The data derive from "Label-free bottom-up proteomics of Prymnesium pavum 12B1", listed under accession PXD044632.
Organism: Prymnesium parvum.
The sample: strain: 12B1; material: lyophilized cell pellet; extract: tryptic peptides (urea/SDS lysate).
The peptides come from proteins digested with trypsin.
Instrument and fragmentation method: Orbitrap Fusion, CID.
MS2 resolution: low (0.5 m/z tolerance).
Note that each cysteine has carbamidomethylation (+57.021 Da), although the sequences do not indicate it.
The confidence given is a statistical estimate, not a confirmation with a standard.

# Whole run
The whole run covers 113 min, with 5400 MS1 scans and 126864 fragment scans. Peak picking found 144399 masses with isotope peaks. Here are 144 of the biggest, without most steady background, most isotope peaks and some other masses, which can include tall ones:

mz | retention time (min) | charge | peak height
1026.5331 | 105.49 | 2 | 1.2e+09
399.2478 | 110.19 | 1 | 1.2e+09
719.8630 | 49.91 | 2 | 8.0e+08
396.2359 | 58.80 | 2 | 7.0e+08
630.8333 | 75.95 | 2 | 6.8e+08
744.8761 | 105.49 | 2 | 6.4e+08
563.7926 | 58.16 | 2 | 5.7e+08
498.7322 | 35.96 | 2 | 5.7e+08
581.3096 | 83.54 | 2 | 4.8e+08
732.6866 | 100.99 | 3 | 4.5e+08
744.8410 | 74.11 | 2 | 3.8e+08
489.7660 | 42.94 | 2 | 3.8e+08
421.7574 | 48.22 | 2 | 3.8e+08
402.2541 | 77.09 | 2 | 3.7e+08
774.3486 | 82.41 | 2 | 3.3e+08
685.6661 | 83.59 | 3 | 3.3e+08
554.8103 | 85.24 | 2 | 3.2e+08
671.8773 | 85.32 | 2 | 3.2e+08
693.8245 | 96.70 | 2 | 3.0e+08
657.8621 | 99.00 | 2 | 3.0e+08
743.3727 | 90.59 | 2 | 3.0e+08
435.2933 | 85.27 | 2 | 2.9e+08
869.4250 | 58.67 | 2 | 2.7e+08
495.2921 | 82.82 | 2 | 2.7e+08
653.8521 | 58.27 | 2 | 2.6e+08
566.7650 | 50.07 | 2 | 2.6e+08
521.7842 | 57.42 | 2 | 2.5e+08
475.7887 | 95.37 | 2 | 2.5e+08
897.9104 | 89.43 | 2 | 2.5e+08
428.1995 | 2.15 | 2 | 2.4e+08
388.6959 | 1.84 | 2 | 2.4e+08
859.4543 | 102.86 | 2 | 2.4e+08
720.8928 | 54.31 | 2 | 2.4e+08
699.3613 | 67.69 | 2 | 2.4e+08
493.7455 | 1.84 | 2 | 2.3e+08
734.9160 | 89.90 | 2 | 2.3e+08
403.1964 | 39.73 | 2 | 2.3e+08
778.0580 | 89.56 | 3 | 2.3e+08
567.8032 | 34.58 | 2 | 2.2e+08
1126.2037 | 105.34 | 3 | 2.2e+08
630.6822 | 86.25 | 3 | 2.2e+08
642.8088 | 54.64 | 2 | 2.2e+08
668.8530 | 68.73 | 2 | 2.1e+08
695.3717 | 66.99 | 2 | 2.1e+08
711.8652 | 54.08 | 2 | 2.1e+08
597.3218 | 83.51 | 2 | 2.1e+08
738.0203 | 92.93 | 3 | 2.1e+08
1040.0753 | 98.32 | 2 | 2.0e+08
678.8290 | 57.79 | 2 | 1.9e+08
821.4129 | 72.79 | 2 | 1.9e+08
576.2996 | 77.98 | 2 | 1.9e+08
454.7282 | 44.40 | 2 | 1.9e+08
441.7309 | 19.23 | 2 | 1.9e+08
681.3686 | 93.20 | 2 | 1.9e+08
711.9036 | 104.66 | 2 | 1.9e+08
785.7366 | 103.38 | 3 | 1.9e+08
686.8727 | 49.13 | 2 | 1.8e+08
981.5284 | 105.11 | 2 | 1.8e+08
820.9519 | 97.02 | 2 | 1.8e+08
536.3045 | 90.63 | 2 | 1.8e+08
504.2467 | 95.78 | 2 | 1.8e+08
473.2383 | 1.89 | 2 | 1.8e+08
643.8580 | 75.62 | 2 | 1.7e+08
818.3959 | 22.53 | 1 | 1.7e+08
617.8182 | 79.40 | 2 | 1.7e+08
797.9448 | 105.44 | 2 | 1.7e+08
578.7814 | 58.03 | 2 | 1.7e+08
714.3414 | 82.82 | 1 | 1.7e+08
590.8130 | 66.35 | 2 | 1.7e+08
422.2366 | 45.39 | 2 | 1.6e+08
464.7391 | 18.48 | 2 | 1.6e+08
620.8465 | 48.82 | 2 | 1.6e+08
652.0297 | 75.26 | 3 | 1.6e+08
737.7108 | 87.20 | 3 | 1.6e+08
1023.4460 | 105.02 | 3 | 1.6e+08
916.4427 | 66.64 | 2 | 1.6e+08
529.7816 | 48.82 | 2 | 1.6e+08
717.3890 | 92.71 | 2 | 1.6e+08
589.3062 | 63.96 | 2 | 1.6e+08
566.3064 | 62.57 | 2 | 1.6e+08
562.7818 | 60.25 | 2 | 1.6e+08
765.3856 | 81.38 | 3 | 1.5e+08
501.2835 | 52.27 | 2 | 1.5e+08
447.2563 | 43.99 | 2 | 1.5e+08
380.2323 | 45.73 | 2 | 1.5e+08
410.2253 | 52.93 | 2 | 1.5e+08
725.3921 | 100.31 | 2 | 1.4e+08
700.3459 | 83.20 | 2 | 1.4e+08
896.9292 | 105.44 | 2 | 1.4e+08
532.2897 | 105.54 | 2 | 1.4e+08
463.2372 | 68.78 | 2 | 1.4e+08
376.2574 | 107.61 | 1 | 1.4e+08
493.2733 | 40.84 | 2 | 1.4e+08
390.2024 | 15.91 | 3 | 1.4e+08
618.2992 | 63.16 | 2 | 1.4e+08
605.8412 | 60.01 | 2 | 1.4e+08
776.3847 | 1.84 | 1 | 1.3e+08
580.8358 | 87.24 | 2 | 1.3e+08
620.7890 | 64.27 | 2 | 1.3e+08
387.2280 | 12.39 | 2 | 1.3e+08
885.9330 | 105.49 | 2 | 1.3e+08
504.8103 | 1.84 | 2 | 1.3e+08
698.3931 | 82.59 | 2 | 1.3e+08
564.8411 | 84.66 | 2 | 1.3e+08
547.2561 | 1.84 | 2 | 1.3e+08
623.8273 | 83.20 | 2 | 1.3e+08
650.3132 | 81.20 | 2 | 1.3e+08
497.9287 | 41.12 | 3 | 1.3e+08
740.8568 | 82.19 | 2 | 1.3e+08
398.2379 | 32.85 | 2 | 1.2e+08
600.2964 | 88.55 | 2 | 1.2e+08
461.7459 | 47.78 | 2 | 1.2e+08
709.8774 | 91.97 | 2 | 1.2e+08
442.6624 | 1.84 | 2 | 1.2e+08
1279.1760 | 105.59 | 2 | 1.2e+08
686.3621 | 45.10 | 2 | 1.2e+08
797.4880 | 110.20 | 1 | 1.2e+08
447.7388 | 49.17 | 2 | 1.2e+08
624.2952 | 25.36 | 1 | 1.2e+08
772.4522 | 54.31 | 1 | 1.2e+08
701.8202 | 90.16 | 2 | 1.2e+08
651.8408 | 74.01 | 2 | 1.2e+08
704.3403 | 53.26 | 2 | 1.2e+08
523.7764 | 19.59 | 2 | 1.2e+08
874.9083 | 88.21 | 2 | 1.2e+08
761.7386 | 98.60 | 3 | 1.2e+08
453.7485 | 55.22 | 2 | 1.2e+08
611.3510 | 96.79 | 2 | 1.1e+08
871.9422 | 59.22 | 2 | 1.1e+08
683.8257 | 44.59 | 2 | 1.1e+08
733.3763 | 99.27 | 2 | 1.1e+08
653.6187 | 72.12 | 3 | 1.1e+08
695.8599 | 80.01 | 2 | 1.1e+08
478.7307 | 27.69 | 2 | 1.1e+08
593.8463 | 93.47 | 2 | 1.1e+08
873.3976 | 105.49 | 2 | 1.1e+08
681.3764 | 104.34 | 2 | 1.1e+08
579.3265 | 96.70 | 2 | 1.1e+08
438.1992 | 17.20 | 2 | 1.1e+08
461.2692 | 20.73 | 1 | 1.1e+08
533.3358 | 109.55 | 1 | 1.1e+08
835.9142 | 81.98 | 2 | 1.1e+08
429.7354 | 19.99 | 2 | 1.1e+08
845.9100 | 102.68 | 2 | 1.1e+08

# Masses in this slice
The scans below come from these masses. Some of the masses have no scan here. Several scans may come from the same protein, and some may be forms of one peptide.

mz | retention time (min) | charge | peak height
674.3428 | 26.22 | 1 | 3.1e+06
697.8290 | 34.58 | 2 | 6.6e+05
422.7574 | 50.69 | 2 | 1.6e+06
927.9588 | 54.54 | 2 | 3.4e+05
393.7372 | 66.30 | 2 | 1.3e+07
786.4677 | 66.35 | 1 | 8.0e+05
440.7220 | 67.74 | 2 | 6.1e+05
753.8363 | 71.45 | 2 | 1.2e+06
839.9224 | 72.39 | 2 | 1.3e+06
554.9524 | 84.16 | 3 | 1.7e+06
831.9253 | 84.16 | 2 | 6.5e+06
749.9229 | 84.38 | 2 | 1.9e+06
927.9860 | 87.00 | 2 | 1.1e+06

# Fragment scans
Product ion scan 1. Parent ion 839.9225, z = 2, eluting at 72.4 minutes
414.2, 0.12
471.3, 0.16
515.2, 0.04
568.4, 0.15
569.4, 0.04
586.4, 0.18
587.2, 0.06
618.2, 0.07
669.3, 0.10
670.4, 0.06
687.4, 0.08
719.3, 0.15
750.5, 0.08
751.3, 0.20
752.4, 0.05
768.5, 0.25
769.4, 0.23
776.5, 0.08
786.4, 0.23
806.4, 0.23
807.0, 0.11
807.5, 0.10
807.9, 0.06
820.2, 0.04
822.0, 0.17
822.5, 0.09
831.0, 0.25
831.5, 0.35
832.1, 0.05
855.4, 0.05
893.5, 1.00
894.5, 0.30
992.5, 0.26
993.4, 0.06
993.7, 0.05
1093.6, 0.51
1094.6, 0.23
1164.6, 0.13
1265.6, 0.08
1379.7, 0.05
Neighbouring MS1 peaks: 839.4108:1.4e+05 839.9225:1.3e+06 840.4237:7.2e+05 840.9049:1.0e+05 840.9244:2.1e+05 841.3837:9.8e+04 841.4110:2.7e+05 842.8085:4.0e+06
Putative peptide: LWNTATVSSTM[Oxidation]GPGIK - 0.99
Peaks accounted for: {"b3 or y4": 414.2, "y5": 471.3, "b4": 515.2, "b5-H2O": 568.4, "b5-H2O 13C": 569.4, "b5": 586.4, "b5 13C": 587.2, "y6": 618.2, "b6-H2O": 669.3, "b6": 687.4, "y7": 719.3, "b7-H2O": 768.5, "b7": 786.4, "y8": 806.4, "prec-H2O^2+": 831.0, "b8-H2O": 855.4, "y9": 893.5, "y9 13C": 894.5, "y10": 992.5, "y10 13C": 993.4, "y11": 1093.6, "y11 13C": 1094.6, "y12": 1164.6, "y13 or b12": 1265.6, "y14": 1379.7}

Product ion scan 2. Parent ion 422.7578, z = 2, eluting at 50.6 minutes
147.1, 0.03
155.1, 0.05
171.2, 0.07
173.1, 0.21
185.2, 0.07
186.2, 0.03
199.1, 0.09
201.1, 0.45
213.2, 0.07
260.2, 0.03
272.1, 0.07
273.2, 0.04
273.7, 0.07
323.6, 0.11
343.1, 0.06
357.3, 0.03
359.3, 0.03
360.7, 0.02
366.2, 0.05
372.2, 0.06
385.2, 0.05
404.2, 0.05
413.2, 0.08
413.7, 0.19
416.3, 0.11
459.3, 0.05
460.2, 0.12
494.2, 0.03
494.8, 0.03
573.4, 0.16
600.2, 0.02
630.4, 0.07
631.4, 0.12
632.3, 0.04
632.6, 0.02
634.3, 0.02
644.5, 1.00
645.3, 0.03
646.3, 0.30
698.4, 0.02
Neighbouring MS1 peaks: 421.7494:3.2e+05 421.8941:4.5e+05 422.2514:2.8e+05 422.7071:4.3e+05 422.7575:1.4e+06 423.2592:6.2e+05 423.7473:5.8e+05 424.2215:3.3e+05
Putative peptide: AEALTVLK - 0.99
Peaks accounted for: {"y1": 147.1, "a2": 173.1, "b2": 201.1, "y2": 260.2, "b3": 272.1, "y3": 359.3, "b4": 385.2, "prec-H2O^2+": 413.7, "y4": 460.2, "y5": 573.4, "y6": 644.5, "b7": 698.4}

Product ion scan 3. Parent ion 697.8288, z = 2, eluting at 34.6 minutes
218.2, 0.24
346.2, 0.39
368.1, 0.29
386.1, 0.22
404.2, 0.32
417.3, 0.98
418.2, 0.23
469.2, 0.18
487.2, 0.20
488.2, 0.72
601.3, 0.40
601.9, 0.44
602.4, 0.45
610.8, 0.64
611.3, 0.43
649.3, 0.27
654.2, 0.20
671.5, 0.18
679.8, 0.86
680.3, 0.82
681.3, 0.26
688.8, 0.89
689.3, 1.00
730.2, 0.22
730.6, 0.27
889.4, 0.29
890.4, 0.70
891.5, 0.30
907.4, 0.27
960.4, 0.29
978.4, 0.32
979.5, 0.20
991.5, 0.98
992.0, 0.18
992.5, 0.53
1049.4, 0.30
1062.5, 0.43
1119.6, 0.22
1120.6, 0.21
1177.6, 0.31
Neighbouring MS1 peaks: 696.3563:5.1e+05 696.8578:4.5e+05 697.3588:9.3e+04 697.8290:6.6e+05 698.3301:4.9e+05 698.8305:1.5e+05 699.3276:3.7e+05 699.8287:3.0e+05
Putative peptide: SSTGATCEIAAQAK - 0.99
Peaks accounted for: {"y2": 218.2, "y3": 346.2, "b5-H2O": 386.1, "b5": 404.2, "y4": 417.3, "y4 13C": 418.2, "b6-H2O or y9-H2O^2+": 487.2, "y5": 488.2, "y6": 601.3, "y12^2+": 610.8, "y13^2+": 654.2, "prec-H2O^2+": 688.8, "y7": 730.6, "b9-H2O": 889.4, "y8": 890.4, "y8 13C": 891.5, "b9": 907.4, "b10-H2O": 960.4, "b10": 978.4, "b10 13C": 979.5, "y9": 991.5, "b11": 1049.4, "y10": 1062.5, "y11": 1119.6, "b12": 1177.6}

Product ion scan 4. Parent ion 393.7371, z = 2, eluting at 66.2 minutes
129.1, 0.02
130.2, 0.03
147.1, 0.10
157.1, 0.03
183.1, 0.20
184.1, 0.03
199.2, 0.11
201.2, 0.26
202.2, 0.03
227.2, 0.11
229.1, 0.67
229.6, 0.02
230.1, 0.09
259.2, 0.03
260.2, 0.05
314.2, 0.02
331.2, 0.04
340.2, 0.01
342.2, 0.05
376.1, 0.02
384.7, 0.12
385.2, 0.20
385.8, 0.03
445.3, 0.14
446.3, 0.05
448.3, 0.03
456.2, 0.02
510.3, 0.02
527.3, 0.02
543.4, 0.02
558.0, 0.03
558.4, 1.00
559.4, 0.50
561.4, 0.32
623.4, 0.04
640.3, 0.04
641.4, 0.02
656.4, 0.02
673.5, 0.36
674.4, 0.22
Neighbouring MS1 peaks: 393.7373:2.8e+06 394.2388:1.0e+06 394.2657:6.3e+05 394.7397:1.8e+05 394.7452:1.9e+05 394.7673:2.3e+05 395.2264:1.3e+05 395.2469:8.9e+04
Putative peptide: LDLNALK - 0.99
Peaks accounted for: {"y1-H2O": 129.1, "y1-NH3": 130.2, "y1": 147.1, "a2": 201.2, "b2": 229.1, "y2": 260.2, "y3": 331.2, "b3": 342.2, "prec-H2O^2+": 384.7, "y4": 445.3, "y4 13C": 446.3, "b5-NH3": 510.3, "b5": 527.3, "y5": 558.4, "b6-NH3": 623.4, "b6": 640.3, "y6-NH3": 656.4, "y6": 673.5}

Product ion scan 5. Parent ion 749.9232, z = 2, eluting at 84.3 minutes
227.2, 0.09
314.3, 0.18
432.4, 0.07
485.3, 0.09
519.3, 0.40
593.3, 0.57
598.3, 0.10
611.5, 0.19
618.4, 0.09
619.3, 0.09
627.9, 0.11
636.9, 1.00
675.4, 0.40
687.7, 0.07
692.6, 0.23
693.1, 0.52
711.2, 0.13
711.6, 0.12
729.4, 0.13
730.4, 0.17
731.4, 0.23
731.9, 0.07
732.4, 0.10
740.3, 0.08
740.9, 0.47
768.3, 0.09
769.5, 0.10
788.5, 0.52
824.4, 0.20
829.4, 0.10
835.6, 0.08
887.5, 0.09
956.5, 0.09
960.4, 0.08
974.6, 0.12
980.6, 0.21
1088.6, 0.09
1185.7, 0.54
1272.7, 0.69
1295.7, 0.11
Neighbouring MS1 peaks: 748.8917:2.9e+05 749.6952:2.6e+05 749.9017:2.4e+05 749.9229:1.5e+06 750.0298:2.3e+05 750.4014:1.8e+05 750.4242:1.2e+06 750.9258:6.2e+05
Putative peptide: LISPNSVIGVSEVGK - 0.99
Peaks accounted for: {"b2": 227.2, "b3": 314.3, "y4": 432.4, "y5": 519.3, "y12^2+": 593.3, "y6": 618.4, "y13-H2O^2+": 627.9, "y13^2+": 636.9, "y7": 675.4, "b7": 711.6, "prec-H2O^2+": 740.9, "y8": 788.5, "b8": 824.4, "y9": 887.5, "y10-H2O": 956.5, "y10": 974.6, "b10": 980.6, "y11": 1088.6, "y12": 1185.7, "y13": 1272.7, "b13": 1295.7}

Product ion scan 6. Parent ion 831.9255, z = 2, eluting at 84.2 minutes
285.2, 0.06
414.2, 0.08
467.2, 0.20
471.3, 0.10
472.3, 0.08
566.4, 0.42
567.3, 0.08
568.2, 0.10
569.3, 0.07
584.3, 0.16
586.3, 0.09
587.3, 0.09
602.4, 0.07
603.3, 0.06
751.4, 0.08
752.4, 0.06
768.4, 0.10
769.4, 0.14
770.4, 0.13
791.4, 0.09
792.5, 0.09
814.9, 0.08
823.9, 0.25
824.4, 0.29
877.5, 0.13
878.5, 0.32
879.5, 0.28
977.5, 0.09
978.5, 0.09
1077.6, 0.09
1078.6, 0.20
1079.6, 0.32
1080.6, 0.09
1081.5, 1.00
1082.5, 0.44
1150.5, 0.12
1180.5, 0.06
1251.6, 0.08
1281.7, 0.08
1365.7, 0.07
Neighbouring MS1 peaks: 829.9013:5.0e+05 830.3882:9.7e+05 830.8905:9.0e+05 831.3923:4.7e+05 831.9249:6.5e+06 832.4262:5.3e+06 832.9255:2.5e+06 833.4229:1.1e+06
Against scan 1, the neutral mass is about 15.99 Da lighter. The peaks in common include scan 1's b5 and y5. Shifted by that mass: scan 1's y6 to 602.4, y9 to 877.5, y11 to 1077.6.
Putative peptide: LWNTATVSSTMGPGIK - 0.90
Peaks accounted for: {"b3 or y4": 414.2, "y5": 471.3, "b5-H2O": 568.2, "y6-H2O": 584.3, "b5": 586.3, "y6": 602.4, "b7-H2O": 768.4, "b7-NH3": 769.4, "y9": 877.5, "y11": 1077.6}

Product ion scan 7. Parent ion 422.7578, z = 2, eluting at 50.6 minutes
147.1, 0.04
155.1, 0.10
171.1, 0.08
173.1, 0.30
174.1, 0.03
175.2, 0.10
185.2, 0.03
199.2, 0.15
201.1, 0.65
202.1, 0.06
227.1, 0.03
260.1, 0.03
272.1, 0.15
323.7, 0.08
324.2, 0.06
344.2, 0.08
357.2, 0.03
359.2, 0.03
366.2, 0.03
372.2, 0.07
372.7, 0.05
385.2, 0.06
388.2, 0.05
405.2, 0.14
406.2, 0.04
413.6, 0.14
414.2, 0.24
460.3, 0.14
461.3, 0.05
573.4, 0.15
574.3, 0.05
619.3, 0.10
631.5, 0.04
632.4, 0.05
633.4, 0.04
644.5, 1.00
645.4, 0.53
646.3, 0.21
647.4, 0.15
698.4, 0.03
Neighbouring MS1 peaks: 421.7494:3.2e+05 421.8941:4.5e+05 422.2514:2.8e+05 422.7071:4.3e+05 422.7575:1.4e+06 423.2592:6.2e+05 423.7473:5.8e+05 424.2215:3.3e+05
The same precursor as scan 2 and at about the same time. The peaks in common include scan 2's b4, b7, y1, y2, y3, y4, y5 and y6.
Putative peptide: AEALTVLK - 0.99
Peaks accounted for: {"y1": 147.1, "a2": 173.1, "b2": 201.1, "y2": 260.1, "b3": 272.1, "a4": 357.2, "y3": 359.2, "b4": 385.2, "prec-H2O^2+": 413.6, "y4": 460.3, "y4 13C": 461.3, "y5": 573.4, "y5 13C": 574.3, "y6": 644.5, "y6 13C": 645.4, "b7": 698.4}

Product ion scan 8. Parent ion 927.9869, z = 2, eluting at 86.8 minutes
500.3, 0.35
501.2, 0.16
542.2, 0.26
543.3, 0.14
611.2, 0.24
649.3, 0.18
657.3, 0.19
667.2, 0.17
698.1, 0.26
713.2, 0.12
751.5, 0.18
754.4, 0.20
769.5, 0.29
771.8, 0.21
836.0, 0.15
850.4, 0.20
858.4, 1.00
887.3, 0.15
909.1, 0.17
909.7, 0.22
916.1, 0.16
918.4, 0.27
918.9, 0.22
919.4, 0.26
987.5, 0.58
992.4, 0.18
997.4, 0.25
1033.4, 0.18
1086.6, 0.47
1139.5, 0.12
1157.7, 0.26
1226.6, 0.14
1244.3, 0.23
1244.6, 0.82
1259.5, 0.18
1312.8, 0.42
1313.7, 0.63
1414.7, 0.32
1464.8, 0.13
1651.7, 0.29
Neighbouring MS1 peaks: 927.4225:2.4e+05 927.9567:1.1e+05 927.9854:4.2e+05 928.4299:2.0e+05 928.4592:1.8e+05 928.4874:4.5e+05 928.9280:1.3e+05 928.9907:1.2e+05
Putative peptide: ALGAQGISAVEPCLNAVGK - 0.99
Peaks accounted for: {"b7": 611.2, "b8": 698.1, "b9-H2O": 751.5, "b9": 769.5, "y15^2+": 771.8, "y17^2+": 836.0, "b10-H2O": 850.4, "y8": 858.4, "prec-H2O^2+": 918.9, "y9": 987.5, "b11": 997.4, "y10": 1086.6, "y11-H2O": 1139.5, "y11": 1157.7, "y12-H2O or a13": 1226.6, "y12": 1244.6, "y14": 1414.7, "b15-NH3": 1464.8, "b17": 1651.7}

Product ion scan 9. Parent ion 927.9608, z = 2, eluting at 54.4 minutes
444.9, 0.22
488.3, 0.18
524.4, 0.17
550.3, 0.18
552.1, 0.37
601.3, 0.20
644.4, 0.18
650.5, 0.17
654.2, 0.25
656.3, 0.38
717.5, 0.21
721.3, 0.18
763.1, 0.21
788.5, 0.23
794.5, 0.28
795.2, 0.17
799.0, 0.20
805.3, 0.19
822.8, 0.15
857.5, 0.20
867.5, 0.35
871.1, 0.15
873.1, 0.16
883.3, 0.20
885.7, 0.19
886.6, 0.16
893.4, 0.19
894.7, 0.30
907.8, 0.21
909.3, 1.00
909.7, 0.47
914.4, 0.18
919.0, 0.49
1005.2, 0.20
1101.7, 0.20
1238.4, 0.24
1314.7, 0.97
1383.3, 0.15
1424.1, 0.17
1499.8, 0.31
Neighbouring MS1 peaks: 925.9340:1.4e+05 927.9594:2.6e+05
Putative peptide: VQQNADGPQEAGTLEAVK - 0.90
Peaks accounted for: {"b5-NH3": 524.4, "b6": 656.3, "y7": 717.5, "y8": 788.5, "prec-H2O^2+": 919.0, "y13": 1314.7, "y15": 1499.8}

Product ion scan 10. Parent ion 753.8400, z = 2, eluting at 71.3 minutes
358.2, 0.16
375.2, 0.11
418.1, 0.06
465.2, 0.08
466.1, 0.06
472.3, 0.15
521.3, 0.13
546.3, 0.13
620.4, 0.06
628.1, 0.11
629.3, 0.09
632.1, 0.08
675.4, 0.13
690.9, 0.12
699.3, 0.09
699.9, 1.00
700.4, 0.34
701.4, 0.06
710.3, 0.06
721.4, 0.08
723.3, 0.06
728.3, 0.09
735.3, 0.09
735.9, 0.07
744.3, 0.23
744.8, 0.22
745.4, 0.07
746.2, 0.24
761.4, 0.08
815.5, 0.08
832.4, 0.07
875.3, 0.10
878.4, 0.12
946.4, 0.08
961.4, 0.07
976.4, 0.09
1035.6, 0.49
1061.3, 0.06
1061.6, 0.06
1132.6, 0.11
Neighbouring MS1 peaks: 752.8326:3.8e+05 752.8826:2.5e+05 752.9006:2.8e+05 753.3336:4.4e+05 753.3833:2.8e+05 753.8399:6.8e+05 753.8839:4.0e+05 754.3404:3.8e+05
Putative peptide: NLFADAEAEQNER - 0.99
Peaks accounted for: {"b3-NH3": 358.2, "b3": 375.2, "y4": 546.3, "b6": 632.1, "y5": 675.4, "y6-H2O": 728.3, "b7-NH3": 744.3, "prec-H2O^2+": 744.8, "y6": 746.2, "b7": 761.4, "b8-NH3": 815.5, "b8": 832.4, "y7": 875.3, "y8": 946.4, "b9": 961.4, "y9": 1061.3, "y10": 1132.6}

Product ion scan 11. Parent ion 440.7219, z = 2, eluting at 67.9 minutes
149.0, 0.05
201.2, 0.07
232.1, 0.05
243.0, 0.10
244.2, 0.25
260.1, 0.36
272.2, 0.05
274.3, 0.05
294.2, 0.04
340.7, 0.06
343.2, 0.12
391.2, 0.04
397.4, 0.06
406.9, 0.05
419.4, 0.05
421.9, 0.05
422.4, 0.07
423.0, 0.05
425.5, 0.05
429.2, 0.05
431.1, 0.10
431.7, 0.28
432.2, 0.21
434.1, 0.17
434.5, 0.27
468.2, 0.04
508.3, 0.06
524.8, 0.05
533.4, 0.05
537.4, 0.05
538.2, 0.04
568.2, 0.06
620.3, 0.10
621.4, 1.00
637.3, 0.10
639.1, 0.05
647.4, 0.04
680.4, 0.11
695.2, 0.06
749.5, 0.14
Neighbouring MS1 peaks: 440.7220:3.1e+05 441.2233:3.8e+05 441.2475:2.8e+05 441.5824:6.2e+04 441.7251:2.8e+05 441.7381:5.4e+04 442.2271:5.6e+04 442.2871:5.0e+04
Putative peptide: MQFMVPK - 0.98
Peaks accounted for: {"a2": 232.1, "b2-NH3": 243.0, "y2": 244.2, "b2": 260.1, "y3": 343.2, "prec-H2O^2+": 431.7, "b4": 538.2, "b5-NH3": 620.3, "y5": 621.4, "b5": 637.3, "y6": 749.5}

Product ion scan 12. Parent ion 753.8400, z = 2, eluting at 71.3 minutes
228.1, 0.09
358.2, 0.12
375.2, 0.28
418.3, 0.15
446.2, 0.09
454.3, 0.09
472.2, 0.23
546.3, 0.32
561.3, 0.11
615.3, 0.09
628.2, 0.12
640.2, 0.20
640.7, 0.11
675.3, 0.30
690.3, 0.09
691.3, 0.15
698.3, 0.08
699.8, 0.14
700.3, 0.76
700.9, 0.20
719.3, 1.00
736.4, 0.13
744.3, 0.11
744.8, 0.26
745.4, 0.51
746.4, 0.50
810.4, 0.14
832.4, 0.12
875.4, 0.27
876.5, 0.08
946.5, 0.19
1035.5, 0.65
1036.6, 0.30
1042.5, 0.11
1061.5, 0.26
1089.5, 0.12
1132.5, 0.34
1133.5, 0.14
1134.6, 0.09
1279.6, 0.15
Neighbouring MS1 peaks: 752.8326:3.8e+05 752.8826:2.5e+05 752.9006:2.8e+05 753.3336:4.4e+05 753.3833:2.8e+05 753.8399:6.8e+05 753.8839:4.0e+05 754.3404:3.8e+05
Same precursor as scan 10 and at about the same time. Shared peaks include that scan's b8, y4, y5, y6, y7, y8, y9 and y10.
Putative peptide: NLFADAEAEQNER - 0.99
Peaks accounted for: {"b2": 228.1, "b3-NH3": 358.2, "b3": 375.2, "y3 or a4": 418.3, "b4": 446.2, "y4": 546.3, "b5": 561.3, "b6-NH3": 615.3, "y5": 675.3, "b7-NH3": 744.3, "prec-H2O^2+": 744.8, "y6": 746.4, "b8": 832.4, "y7": 875.4, "y7 13C": 876.5, "y8": 946.5, "y9": 1061.5, "b10": 1089.5, "y10": 1132.5, "y10 13C": 1133.5, "y11": 1279.6}

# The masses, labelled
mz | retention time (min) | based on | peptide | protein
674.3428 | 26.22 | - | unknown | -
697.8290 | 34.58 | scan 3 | SSTGATCEIAAQAK | MHD domain-containing protein (A0AB34K5U6)
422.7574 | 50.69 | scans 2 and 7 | AEALTVLK | Vesicle-fusing ATPase (A0AB34JP80)
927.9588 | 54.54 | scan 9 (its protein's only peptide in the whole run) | VQQNADGPQEAGTLEAVK | Spindle assembly abnormal protein 6 N-terminal domain-containing protein (A0AB34INM8) (rests on one peptide)
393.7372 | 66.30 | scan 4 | LDLNALK | Ribosomal protein (A0AB34JFN0)
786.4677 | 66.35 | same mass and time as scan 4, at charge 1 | LDLNALK | Ribosomal protein (A0AB34JFN0)
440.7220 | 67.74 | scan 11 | MQFMVPK | MHD domain-containing protein (A0AB34K5U6)
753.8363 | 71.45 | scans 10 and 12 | NLFADAEAEQNER | Vesicle-fusing ATPase (A0AB34JP80)
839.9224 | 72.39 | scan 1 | LWNTATVSSTM[Oxidation]GPGIK | Ribosomal protein (A0AB34JFN0)
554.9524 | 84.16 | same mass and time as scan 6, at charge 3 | LWNTATVSSTMGPGIK | Ribosomal protein (A0AB34JFN0)
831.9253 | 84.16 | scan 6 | LWNTATVSSTMGPGIK | Ribosomal protein (A0AB34JFN0)
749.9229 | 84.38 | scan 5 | LISPNSVIGVSEVGK | Vesicle-fusing ATPase (A0AB34JP80)
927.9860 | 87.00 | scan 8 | ALGAQGISAVEPCLNAVGK | Vesicle-fusing ATPase (A0AB34JP80)

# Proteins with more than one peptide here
- Scans 1, 4 and 6: 2 peptides of Ribosomal protein (AB1Y20_022200, A0AB34JFN0). These scans cover residues 245-267 of its 271 residues.
- Scans 2, 5, 7, 8, 10 and 12: 4 peptides of Vesicle-fusing ATPase (AB1Y20_018305, A0AB34JP80). These scans cover residues 294-306, 555-569 and 660-686 of its 725 residues.
- Scans 3 and 11: 2 peptides of MHD domain-containing protein (AB1Y20_010005, A0AB34K5U6). These scans cover residues 373-393 of its 487 residues.